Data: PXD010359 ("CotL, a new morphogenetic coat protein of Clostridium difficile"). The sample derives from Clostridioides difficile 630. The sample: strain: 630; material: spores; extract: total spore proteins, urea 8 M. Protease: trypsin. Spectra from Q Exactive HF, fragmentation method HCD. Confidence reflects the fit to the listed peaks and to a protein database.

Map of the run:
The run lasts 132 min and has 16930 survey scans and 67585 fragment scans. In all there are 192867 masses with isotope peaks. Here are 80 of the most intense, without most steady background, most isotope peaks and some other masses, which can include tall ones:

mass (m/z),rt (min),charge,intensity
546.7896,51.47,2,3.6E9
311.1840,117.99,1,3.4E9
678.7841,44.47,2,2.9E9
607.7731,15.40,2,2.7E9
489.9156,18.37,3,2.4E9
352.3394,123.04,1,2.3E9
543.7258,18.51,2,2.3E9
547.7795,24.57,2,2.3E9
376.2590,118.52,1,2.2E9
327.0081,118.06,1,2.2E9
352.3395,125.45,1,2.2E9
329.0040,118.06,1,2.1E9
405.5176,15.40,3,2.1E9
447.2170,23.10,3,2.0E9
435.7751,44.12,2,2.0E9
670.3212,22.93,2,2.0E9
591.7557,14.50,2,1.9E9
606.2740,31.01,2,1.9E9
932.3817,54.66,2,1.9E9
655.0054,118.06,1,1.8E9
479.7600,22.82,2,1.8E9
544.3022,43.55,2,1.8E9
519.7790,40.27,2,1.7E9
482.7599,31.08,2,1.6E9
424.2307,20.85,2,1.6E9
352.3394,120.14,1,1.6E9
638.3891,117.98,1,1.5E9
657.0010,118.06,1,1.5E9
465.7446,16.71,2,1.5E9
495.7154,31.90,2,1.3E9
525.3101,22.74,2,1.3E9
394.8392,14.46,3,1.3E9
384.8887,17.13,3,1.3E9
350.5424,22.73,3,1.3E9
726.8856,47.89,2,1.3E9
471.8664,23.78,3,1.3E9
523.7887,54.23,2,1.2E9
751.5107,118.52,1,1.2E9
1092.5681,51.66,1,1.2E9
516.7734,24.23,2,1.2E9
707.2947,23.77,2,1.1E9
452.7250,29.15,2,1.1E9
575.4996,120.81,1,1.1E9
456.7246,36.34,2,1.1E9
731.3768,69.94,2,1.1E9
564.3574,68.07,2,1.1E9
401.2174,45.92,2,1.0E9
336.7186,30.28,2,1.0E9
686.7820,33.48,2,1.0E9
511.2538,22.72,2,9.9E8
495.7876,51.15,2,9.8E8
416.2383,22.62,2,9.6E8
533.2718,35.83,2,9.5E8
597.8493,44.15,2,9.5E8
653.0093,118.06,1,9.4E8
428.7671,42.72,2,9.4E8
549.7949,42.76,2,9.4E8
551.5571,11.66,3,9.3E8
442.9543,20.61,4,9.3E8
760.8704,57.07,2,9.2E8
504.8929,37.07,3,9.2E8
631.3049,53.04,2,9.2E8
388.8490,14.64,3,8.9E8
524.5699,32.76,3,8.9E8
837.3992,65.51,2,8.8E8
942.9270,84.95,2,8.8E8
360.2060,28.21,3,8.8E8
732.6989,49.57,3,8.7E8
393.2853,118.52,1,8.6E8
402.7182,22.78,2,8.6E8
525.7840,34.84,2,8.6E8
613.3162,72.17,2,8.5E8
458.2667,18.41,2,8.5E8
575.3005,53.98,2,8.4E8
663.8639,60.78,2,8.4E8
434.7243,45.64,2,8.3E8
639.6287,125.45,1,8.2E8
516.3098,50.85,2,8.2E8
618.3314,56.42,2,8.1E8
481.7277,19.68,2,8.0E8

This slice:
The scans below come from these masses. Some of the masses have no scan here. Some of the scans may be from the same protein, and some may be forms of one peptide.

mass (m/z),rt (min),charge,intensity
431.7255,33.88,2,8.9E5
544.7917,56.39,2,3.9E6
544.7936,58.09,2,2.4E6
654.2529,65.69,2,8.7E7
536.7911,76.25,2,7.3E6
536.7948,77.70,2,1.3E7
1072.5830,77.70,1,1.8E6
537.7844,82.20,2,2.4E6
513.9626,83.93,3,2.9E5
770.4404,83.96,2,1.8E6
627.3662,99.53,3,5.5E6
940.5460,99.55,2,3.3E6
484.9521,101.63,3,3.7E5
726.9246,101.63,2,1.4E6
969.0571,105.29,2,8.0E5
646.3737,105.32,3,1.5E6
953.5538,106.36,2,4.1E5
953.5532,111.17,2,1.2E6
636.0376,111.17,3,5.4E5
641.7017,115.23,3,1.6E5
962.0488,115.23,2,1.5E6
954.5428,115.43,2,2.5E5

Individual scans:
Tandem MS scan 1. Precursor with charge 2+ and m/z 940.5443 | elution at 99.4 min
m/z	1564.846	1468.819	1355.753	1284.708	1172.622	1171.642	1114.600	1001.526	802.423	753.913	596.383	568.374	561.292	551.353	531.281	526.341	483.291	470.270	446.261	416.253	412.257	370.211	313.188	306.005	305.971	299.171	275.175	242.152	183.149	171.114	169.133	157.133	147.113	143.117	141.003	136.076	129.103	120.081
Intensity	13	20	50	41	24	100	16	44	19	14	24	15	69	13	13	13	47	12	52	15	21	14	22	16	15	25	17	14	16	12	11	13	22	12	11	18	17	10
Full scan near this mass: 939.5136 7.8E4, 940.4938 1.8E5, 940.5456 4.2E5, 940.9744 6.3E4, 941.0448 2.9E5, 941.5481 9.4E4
Peak assignments: 1171.642 -> y12, 561.292 -> y5, 446.261 -> y4, 1355.753 -> y14, 1001.526 -> y10, 1284.708 -> y13, 299.171 -> int GVAA, 596.383 -> b7, 313.188 -> int IAQ, 147.113 -> y1, 412.257 -> b5, 1468.819 -> y15, 802.423 -> y8, 129.103 -> y1-H2O, 1114.600 -> y11, 370.211 -> int GIAQ, 242.152 -> int VAA, 171.114 -> b2, 143.117 -> a2
Top hit: IGVAALALGIAQGALDEAVK
How sure: confident
From: Acyl-CoA dehydrogenase, short-chain specific (acdB, Q188I5)

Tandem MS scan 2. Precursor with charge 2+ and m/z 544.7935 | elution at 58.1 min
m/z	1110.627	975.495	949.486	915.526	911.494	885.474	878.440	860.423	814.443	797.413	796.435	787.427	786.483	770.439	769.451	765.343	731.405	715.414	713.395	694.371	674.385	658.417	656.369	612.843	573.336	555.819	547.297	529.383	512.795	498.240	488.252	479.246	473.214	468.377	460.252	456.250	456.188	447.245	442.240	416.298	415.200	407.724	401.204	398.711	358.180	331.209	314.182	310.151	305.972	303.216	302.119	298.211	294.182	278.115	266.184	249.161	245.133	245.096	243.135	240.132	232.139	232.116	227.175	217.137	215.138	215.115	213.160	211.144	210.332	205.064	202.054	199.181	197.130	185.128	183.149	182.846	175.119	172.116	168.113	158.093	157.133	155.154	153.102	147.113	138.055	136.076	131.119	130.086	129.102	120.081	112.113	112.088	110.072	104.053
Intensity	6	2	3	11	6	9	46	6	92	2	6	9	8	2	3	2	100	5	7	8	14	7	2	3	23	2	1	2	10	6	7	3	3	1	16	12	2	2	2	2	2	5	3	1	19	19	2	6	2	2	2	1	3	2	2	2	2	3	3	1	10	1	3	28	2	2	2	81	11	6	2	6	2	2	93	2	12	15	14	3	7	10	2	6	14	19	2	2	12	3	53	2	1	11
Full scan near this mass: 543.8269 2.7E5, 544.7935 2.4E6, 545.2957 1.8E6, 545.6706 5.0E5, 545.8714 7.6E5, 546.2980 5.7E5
Peak assignments: 731.405 -> y7, 183.149 -> a2, 814.443 -> y8-CH4SO, 211.144 -> b2, 112.113 -> a1, 878.440 -> y8, 573.336 -> y5, 331.209 -> y3, 358.180 -> b3, 460.252 -> y4, 674.385 -> y6, 175.119 -> y1, 104.053 -> imm M, 232.139 -> y2, 512.795 -> parent-CH4SO^2+, 885.474 -> y9-CH4SO, 713.395 -> y7-H2O, 498.240 -> b5-H2O, 205.064 -> int M(ox)G, 860.423 -> y8-H2O, 294.182 -> b3-CH4SO, 158.093 -> y1-NH3, 243.135 -> int LE, 401.204 -> int GTLE, 949.486 -> y9, 656.369 -> y6-H2O, 314.182 -> y3-NH3, 215.115 -> y2-NH3, 415.200 -> b4, 442.240 -> y4-H2O, 197.130 -> int TL-H2O, 215.138 -> int TL, 112.088 -> imm R-NH3
Top hit: (+26)-IAM(ox)GTLEVGR
How sure: leaning
From: Acyl-CoA dehydrogenase, short-chain specific (acdB, Q188I5), if the peptide is right

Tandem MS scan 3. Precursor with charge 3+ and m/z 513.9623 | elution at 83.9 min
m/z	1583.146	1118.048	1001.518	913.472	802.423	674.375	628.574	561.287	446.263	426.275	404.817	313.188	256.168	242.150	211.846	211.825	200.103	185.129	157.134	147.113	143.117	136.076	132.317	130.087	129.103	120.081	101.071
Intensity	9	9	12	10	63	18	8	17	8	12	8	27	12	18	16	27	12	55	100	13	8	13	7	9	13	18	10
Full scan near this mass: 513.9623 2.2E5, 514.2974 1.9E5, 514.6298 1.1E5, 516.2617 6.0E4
Relative to scan 1, this peptide measures about 340.21 Da lighter. The peaks in common include scan 1's y1, y4, y5, y8 and y10. Moved by the same mass: scan 1's b7 to 256.168 (b3 here).
Peak assignments: 157.134 -> a2, 802.423 -> y8, 185.129 -> b2, 313.188 -> int IAQ, 674.375 -> y6, 242.150 -> int ALG, 561.287 -> y5, 147.113 -> y1, 129.103 -> y1-H2O, 426.275 -> b5, 200.103 -> int AQ, 1001.518 -> y10, 256.168 -> b3, 101.071 -> imm Q, 913.472 -> y9-NH3, 130.087 -> y1-NH3, 446.263 -> y4
Top hit: ALALGIAQGALDEAVK
How sure: confident
From: Acyl-CoA dehydrogenase, short-chain specific (acdB, Q188I5)

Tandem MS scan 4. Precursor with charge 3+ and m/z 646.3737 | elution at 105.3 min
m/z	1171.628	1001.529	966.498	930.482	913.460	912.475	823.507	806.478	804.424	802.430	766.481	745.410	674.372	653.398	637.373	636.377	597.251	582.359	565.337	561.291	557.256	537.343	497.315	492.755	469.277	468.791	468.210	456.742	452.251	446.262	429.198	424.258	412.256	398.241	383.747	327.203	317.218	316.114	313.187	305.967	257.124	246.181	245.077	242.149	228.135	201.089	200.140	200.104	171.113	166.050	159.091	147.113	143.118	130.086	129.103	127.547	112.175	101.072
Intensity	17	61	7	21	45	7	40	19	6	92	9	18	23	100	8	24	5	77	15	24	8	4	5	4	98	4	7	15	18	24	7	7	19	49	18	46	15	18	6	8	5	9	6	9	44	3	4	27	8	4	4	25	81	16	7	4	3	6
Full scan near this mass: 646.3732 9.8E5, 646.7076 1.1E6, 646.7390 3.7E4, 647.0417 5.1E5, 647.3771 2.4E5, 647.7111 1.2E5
Relative to scan 1, this peptide measures about 57.03 Da heavier. The peaks in common include scan 1's y1, y4, y5, y8, y10 and y12. Moved by the same mass: that scan's b2 to 228.135, b5 to 469.277, b7 to 653.398.
Peak assignments: 653.398 -> b7, 469.277 -> b5, 802.430 -> y8, 143.118 -> a1, 582.359 -> b6, 1001.529 -> y10, 398.241 -> b4, 327.203 -> b3, 913.460 -> y9-NH3, 228.135 -> b2, 823.507 -> b9, 200.104 -> int AQ, 147.113 -> y1, 561.291 -> y5, 446.262 -> y4, 674.372 -> y6, 930.482 -> y9, 745.410 -> y7, 316.114 -> int DEA, 1171.628 -> y12, 130.086 -> y1-NH3, 456.742 -> y9-H2O^2+, 317.218 -> y3, 766.481 -> b8, 242.149 -> int VAA, 246.181 -> y2, 171.113 -> b1, 129.103 -> y1-H2O, 912.475 -> y9-H2O, 429.198 -> int ALDE, 101.072 -> imm Q, 245.077 -> int DE, 313.187 -> int IAQ, 257.124 -> int AQG, 492.755 -> y10-NH3^2+, 200.140 -> a2, 201.089 -> int EA
Top hit: (cam)-IGVAALALGIAQGALDEAVK
How sure: fairly confident
From: Acyl-CoA dehydrogenase, short-chain specific (acdB, Q188I5)

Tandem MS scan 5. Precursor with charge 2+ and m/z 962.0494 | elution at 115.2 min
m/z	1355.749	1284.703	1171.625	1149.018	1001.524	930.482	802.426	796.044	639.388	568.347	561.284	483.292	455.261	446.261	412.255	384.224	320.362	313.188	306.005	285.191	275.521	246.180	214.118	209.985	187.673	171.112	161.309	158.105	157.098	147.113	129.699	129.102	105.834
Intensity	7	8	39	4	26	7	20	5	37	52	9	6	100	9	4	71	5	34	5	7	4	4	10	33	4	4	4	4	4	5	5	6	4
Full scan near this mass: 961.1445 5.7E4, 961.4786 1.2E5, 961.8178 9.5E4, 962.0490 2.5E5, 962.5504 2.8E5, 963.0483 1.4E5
Against scan 4, this peptide measures about 14.02 Da lighter. The peaks in common include that scan's y1, y2, y4, y5, y8, y9, y10 and y12. Moved by the same mass: scan 4's b1 to 157.098, b2 to 214.118, b3 to 313.188, b4 to 384.224, b5 to 455.261.
Peak assignments: 455.261 -> b5, 384.224 -> b4, 568.347 -> b6, 1171.625 -> y12, 639.388 -> b7, 313.188 -> b3, 1001.524 -> y10, 802.426 -> y8, 214.118 -> b2, 446.261 -> y4, 561.284 -> y5, 1284.703 -> y13, 1355.749 -> y14, 930.482 -> y9, 285.191 -> a3, 129.102 -> a1, 147.113 -> y1, 246.180 -> y2, 157.098 -> b1, 171.112 -> int VA
Top hit: (carb)-IGVAALALGIAQGALDEAVK
How sure: fairly confident
From: Acyl-CoA dehydrogenase, short-chain specific (acdB, Q188I5)

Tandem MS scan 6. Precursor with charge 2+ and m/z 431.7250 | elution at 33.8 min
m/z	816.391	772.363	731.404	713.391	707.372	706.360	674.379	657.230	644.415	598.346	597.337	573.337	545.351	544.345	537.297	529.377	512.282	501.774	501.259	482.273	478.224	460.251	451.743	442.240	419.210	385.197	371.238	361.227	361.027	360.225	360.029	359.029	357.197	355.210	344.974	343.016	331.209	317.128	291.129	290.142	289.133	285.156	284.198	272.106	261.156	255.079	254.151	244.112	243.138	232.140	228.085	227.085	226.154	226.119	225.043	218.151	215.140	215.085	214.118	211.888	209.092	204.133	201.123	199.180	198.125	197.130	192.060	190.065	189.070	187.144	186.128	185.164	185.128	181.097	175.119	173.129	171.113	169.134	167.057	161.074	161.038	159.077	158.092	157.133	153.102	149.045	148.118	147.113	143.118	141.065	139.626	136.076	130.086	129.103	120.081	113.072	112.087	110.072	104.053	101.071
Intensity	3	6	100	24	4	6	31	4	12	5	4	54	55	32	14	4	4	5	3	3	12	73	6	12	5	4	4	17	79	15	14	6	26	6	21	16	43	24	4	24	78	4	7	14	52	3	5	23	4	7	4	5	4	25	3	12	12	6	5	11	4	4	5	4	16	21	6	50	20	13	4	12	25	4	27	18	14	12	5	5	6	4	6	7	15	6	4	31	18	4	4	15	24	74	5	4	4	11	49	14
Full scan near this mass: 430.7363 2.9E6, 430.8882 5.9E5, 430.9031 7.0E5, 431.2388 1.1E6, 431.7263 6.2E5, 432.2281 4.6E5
Peak assignments: 731.404 -> y7, 460.251 -> y4, 573.337 -> y5, 104.053 -> imm M, 331.209 -> y3, 674.379 -> y6, 175.119 -> y1, 357.197 -> y7-H2O^2+, 713.391 -> y7-H2O, 189.070 -> b2, 272.106 -> b3-H2O, 442.240 -> y4-H2O, 232.140 -> y2, 158.092 -> y1-NH3, 161.074 -> a2, 112.087 -> imm R-NH3
Top hit: MGTLEVGR
How sure: confident
From: Acyl-CoA dehydrogenase, short-chain specific (acdB, Q188I5)

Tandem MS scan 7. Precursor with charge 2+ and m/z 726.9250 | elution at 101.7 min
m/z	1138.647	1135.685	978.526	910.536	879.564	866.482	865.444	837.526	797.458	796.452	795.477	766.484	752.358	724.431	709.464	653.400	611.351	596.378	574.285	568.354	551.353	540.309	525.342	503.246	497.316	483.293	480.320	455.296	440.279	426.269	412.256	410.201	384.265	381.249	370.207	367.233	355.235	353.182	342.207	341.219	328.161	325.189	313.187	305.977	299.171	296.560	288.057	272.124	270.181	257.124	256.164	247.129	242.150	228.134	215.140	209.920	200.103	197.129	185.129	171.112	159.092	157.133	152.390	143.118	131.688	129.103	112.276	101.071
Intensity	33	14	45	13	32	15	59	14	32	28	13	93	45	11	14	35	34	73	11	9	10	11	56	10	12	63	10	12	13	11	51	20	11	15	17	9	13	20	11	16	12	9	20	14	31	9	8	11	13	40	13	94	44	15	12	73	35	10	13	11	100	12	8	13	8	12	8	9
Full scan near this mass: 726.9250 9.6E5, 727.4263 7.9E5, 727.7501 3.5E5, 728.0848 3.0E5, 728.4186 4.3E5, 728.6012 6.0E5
Compared with scan 1, this peptide measures about 427.24 Da lighter. Recurring here: that scan's b2, b5 and b7. Moved by the same mass: scan 1's y10 to 574.285 (y6 here).
Peak assignments: 247.129 -> y2, 766.484 -> b9, 596.378 -> b7, 525.342 -> b6, 412.256 -> b5, 242.150 -> int VAA, 257.124 -> int AQG, 879.564 -> b10, 299.171 -> int GVAA, 313.187 -> int IAQ, 370.207 -> int GIAQ, 341.219 -> b4, 228.134 -> int GVA, 1135.685 -> b13, 709.464 -> b8, 256.164 -> int AAL, 143.118 -> a2, 270.181 -> b3, 355.235 -> int VAAL, 328.161 -> int AQGA, 574.285 -> y6, 171.112 -> b2, 503.246 -> y5, 101.071 -> imm Q
Top hit: IGVAALALGIAQGALD
How sure: confident
From: Acyl-CoA dehydrogenase, short-chain specific (acdB, Q188I5)

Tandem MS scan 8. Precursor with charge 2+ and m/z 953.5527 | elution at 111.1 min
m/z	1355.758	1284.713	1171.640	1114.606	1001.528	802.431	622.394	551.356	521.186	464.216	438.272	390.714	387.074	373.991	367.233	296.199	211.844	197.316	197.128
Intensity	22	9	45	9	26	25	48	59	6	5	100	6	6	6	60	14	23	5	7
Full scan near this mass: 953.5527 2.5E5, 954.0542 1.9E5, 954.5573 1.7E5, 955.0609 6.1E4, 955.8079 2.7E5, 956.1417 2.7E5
Against scan 1, this peptide measures about 26.02 Da heavier. The peaks in common include that scan's y8, y10, y11, y12, y13 and y14. Shifted by that mass: scan 1's b2 to 197.128, b5 to 438.272, b7 to 622.394.
Peak assignments: 438.272 -> b5, 367.233 -> b4, 551.356 -> b6, 622.394 -> b7, 1171.640 -> y12, 1001.528 -> y10, 802.431 -> y8, 1355.758 -> y14, 296.199 -> b3, 1114.606 -> y11, 1284.713 -> y13, 197.128 -> b2
Top hit: (+26)-IGVAALALGIAQGALDEAVK
How sure: fairly confident
From: Acyl-CoA dehydrogenase, short-chain specific (acdB, Q188I5)

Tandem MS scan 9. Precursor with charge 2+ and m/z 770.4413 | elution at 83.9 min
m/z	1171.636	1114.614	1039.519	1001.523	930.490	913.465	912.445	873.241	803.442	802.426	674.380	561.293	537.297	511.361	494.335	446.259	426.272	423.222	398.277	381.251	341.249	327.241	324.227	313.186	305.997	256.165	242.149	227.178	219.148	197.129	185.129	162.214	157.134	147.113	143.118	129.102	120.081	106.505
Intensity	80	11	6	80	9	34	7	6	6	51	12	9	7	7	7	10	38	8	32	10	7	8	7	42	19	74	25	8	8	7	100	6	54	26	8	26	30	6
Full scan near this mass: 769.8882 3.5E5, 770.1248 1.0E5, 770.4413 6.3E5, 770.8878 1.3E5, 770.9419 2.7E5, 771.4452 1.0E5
Same neutral mass as scan 3, at another charge and at about the same time. Recurring here: that scan's b3, b5, y1, y4, y5, y6, y8 and y10.
Peak assignments: 185.129 -> b2, 1001.523 -> y10, 1171.636 -> y12, 256.165 -> b3, 157.134 -> a2, 802.426 -> y8, 313.186 -> int IAQ, 426.272 -> b5, 913.465 -> y9-NH3, 398.277 -> a5, 129.102 -> y1-H2O, 147.113 -> y1, 242.149 -> int ALG, 674.380 -> y6, 1114.614 -> y11, 446.259 -> y4, 930.490 -> y9, 561.293 -> y5
Top hit: ALALGIAQGALDEAVK
How sure: confident
From: Acyl-CoA dehydrogenase, short-chain specific (acdB, Q188I5)

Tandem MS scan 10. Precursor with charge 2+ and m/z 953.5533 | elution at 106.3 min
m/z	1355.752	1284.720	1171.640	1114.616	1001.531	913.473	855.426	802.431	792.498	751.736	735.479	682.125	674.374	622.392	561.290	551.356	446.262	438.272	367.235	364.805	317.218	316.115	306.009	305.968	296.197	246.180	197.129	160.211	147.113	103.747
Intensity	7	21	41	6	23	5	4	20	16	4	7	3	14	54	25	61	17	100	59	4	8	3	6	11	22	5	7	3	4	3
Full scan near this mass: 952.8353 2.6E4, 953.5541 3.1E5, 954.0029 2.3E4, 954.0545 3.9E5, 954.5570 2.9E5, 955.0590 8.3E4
The same precursor as scan 8, but 5 min earlier. Recurring here: that scan's b6, b7, y8, y10, y11, y12, y13 and y14.
Peak assignments: 438.272 -> b5, 551.356 -> b6, 367.235 -> b4, 622.392 -> b7, 1171.640 -> y12, 561.290 -> y5, 1001.531 -> y10, 296.197 -> b3, 1284.720 -> y13, 802.431 -> y8, 446.262 -> y4, 792.498 -> b9, 674.374 -> y6, 317.218 -> y3, 197.129 -> b2, 1355.752 -> y14, 735.479 -> b8, 1114.616 -> y11, 913.473 -> y9-NH3, 246.180 -> y2, 147.113 -> y1, 316.115 -> int DEA
Top hit: (+26)-IGVAALALGIAQGALDEAVK
How sure: fairly confident
From: Acyl-CoA dehydrogenase, short-chain specific (acdB, Q188I5)

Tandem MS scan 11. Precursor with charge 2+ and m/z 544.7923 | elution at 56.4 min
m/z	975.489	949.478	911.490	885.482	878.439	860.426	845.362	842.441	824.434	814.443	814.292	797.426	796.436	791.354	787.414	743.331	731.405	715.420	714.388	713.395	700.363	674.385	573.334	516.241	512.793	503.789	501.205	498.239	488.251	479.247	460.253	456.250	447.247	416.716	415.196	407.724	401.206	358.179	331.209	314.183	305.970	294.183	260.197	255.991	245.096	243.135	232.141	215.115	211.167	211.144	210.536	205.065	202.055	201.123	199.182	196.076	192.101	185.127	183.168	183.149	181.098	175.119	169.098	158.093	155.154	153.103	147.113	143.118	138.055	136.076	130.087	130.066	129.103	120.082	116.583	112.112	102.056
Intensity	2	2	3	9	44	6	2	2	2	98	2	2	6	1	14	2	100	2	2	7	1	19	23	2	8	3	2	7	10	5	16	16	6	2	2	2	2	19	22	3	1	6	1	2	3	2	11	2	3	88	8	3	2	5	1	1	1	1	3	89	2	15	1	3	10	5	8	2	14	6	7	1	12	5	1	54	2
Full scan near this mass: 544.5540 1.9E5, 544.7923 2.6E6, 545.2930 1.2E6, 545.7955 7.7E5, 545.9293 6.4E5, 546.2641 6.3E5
Compared with scan 6, this peptide measures about 226.13 Da heavier. The peaks in common include scan 6's y1, y2, y3, y4, y5, y6 and y7.
Peak assignments: 731.405 -> y7, 814.443 -> y8-CH4SO, 183.149 -> a2, 211.144 -> b2, 112.112 -> a1, 878.439 -> y8, 573.334 -> y5, 331.209 -> y3, 358.179 -> b3, 674.385 -> y6, 460.253 -> y4, 175.119 -> y1, 232.141 -> y2, 885.482 -> y9-CH4SO, 512.793 -> parent-CH4SO^2+, 713.395 -> y7-H2O, 498.239 -> b5-H2O, 294.183 -> b3-CH4SO, 860.426 -> y8-H2O, 158.093 -> y1-NH3, 314.183 -> y3-NH3, 205.065 -> int M(ox)G, 215.115 -> y2-NH3, 102.056 -> imm E, 949.478 -> y9, 401.206 -> int GTLE, 243.135 -> int LE
Top hit: (+26)-IAM(ox)GTLEVGR
How sure: leaning
From: Acyl-CoA dehydrogenase, short-chain specific (acdB, Q188I5), if the peptide is right

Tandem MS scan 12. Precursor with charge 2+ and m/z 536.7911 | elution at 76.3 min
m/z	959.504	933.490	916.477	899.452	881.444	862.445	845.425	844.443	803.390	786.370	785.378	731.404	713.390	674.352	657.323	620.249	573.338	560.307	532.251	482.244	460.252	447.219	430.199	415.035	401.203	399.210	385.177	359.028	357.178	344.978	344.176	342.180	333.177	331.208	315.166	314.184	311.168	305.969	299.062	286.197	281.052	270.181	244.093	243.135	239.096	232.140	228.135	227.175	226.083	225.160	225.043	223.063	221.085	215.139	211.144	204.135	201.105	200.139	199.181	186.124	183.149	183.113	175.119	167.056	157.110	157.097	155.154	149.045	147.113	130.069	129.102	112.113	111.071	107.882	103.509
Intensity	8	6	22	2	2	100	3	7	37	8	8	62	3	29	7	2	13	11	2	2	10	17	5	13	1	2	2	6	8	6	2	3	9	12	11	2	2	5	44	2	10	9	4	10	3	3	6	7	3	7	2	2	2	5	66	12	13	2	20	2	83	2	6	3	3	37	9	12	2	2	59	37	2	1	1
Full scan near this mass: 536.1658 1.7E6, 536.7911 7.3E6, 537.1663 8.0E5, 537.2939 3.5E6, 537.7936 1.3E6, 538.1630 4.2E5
Against scan 6, the neutral mass is about 210.13 Da heavier. The peaks in common include scan 6's y1, y2, y3, y4, y5 and y7. Moved by the same mass: that scan's b2 to 399.210 (b4 here).
Peak assignments: 862.445 -> y8, 183.149 -> a2, 211.144 -> b2, 731.404 -> y7, 129.102 -> int VG-CO, 112.113 -> a1, 157.097 -> int VG, 573.338 -> y5, 331.208 -> y3, 243.135 -> int LE, 460.252 -> y4, 844.443 -> y8-H2O, 175.119 -> y1, 933.490 -> y9, 215.139 -> int TL, 713.390 -> y7-H2O, 342.180 -> b3, 232.140 -> y2, 845.425 -> y8-NH3, 399.210 -> b4, 482.244 -> b5-H2O, 401.203 -> int GTLE
Top hit: (+26)-IAMGTLEVGR
How sure: leaning
From: Acyl-CoA dehydrogenase, short-chain specific (acdB, Q188I5), if the peptide is right

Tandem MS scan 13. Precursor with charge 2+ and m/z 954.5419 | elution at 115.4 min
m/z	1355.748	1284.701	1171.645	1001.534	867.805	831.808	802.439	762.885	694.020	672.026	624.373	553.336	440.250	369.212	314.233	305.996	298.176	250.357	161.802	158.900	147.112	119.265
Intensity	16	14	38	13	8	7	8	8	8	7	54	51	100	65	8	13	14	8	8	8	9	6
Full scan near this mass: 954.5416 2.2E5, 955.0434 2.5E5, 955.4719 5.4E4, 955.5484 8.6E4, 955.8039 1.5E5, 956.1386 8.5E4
Peak assignments: 440.250 -> b5, 369.212 -> b4, 624.373 -> b7, 553.336 -> b6, 1171.645 -> y12, 1355.748 -> y14, 1284.701 -> y13, 298.176 -> b3, 1001.534 -> y10, 147.112 -> y1, 802.439 -> y8
Top hit: (fo)-IGVAALALGIAQGALDEAVK
How sure: tentative
From: Acyl-CoA dehydrogenase, short-chain specific (acdB, Q188I5), if the peptide is right

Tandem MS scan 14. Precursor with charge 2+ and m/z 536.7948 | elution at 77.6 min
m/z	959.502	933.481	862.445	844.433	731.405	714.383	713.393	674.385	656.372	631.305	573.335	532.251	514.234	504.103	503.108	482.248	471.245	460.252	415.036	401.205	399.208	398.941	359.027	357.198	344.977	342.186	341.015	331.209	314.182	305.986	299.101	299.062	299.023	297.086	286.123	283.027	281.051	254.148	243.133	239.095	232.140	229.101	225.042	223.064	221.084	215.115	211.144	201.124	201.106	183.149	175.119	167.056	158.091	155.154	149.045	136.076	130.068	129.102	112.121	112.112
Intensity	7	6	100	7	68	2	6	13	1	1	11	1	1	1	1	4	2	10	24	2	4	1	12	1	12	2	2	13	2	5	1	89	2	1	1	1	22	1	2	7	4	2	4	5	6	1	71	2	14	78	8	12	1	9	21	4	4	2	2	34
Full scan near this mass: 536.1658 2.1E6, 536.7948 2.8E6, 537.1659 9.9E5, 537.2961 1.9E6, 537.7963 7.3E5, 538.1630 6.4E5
Compared with scan 6, the neutral mass is about 210.14 Da heavier. Shared peaks include that scan's y1, y2, y3, y4, y5, y6 and y7. Moved by the same mass: scan 6's b2 to 399.208 (b4 here).
Peak assignments: 862.445 -> y8, 183.149 -> a2, 211.144 -> b2, 731.405 -> y7, 112.112 -> a1, 331.209 -> y3, 674.385 -> y6, 573.335 -> y5, 460.252 -> y4, 175.119 -> y1, 844.433 -> y8-H2O, 933.481 -> y9, 713.393 -> y7-H2O, 232.140 -> y2, 482.248 -> b5-H2O, 399.208 -> b4, 314.182 -> y3-NH3, 342.186 -> b3, 243.133 -> int LE, 714.383 -> y7-NH3, 401.205 -> int GTLE, 357.198 -> y7-H2O^2+, 158.091 -> y1-NH3, 215.115 -> y2-NH3, 656.372 -> y6-H2O
Top hit: (+26)-IAMGTLEVGR
How sure: fairly confident
From: Acyl-CoA dehydrogenase, short-chain specific (acdB, Q188I5)

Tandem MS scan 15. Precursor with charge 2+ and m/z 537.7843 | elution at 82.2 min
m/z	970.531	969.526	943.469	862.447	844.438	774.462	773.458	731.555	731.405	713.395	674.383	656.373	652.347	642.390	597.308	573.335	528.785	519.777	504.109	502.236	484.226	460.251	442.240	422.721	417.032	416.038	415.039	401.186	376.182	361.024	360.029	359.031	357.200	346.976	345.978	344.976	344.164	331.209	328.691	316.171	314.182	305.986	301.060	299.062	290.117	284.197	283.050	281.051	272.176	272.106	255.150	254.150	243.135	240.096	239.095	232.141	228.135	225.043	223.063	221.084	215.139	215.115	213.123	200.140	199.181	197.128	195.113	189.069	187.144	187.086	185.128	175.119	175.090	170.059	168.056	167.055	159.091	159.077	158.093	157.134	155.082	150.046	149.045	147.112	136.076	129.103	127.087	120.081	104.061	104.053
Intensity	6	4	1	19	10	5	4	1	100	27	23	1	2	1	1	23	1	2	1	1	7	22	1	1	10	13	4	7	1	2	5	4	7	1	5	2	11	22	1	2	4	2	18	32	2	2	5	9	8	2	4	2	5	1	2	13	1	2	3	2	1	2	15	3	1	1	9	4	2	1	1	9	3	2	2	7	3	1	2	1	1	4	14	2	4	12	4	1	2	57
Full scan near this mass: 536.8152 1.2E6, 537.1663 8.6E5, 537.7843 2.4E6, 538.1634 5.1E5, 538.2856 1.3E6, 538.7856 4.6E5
Relative to scan 14, the neutral mass is about 1.98 Da heavier. Recurring here: scan 14's y1, y2, y3, y4, y5, y6, y7 and y8. Moved by the same mass: scan 14's b2 to 213.123, b3 to 344.164, b4 to 401.186.
Peak assignments: 731.405 -> y7, 104.053 -> imm M, 713.395 -> y7-H2O, 573.335 -> y5, 674.383 -> y6, 460.251 -> y4, 331.209 -> y3, 862.447 -> y8, 213.123 -> b2, 232.141 -> y2, 344.164 -> b3, 844.438 -> y8-H2O, 195.113 -> b2-H2O, 175.119 -> y1, 484.226 -> b5-H2O, 401.186 -> b4, 357.200 -> y7-H2O^2+, 243.135 -> int LE, 314.182 -> y3-NH3, 189.069 -> int MG, 316.171 -> a3, 272.106 -> int MGT-H2O, 158.093 -> y1-NH3, 187.144 -> int TL-CO, 290.117 -> int MGT, 215.115 -> y2-NH3, 442.240 -> y4-H2O, 528.785 -> parent-H2O^2+, 328.691 -> y6-H2O^2+, 597.308 -> b6-H2O, 159.077 -> int GT, 502.236 -> b5, 422.721 -> y8-H2O^2+, 656.373 -> y6-H2O, 185.128 -> a2, 215.139 -> int TL, 197.128 -> int TL-H2O
Top hit: (fo)-IAMGTLEVGR
How sure: fairly confident
From: Acyl-CoA dehydrogenase, short-chain specific (acdB, Q188I5)

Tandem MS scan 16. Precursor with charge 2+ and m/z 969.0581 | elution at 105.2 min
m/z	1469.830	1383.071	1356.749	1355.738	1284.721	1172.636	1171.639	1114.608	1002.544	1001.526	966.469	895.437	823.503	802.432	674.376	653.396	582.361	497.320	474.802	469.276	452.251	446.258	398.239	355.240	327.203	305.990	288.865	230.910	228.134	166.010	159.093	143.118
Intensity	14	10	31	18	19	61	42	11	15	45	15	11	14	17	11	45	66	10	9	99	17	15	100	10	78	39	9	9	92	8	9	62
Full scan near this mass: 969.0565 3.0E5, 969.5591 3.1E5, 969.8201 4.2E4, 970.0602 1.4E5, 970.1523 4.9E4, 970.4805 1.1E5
The same neutral mass as scan 4, in a different charge state and at about the same time. The peaks in common include that scan's b6, b7, b9, y4, y6, y8, y10 and y12.
Peak assignments: 398.239 -> b4, 469.276 -> b5, 228.134 -> b2, 327.203 -> b3, 582.361 -> b6, 143.118 -> a1, 1172.636 -> y12 isotope, 653.396 -> b7, 1001.526 -> y10, 1171.639 -> y12, 1284.721 -> y13, 1355.738 -> y14, 802.432 -> y8, 446.258 -> y4, 823.503 -> b9, 674.376 -> y6, 1114.608 -> y11
Top hit: (cam)-IGVAALALGIAQGALDEAVK
How sure: leaning
From: Acyl-CoA dehydrogenase, short-chain specific (acdB, Q188I5), if the peptide is right

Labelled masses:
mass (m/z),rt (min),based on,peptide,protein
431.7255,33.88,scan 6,MGTLEVGR,acdB
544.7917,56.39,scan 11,(+26)-IAM(ox)GTLEVGR (uncertain),"acdB, if the peptide is right"
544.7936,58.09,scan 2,(+26)-IAM(ox)GTLEVGR (uncertain),"acdB, if the peptide is right"
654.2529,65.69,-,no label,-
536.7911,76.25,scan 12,(+26)-IAMGTLEVGR (uncertain),"acdB, if the peptide is right"
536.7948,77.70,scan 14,(+26)-IAMGTLEVGR,acdB
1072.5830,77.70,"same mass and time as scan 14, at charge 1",(+26)-IAMGTLEVGR,acdB
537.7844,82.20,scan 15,(fo)-IAMGTLEVGR,acdB
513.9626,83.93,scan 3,ALALGIAQGALDEAVK,acdB
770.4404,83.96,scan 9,ALALGIAQGALDEAVK,acdB
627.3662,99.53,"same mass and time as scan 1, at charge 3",IGVAALALGIAQGALDEAVK,acdB
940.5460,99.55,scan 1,IGVAALALGIAQGALDEAVK,acdB
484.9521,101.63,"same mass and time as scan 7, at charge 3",IGVAALALGIAQGALD,acdB
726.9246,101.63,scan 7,IGVAALALGIAQGALD,acdB
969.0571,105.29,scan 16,(cam)-IGVAALALGIAQGALDEAVK (uncertain),"acdB, if the peptide is right"
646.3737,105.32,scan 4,(cam)-IGVAALALGIAQGALDEAVK,acdB
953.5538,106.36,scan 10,(+26)-IGVAALALGIAQGALDEAVK,acdB
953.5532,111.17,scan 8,(+26)-IGVAALALGIAQGALDEAVK,acdB
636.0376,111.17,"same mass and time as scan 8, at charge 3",(+26)-IGVAALALGIAQGALDEAVK,acdB
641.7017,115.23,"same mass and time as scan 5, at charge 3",(carb)-IGVAALALGIAQGALDEAVK,acdB
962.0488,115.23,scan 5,(carb)-IGVAALALGIAQGALDEAVK,acdB
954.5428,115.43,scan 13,(fo)-IGVAALALGIAQGALDEAVK (only a guess),"acdB, if the peptide is right"

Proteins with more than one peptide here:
- Scans 1, 3, 4, 5, 6, 7, 8, 9, 10, 14 and 15: 5 peptides of Acyl-CoA dehydrogenase, short-chain specific (acdB, Q188I5). These scans cover residues 232-261 of its 377 residues. Scans 2, 11, 12, 13 and 16 may belong here too.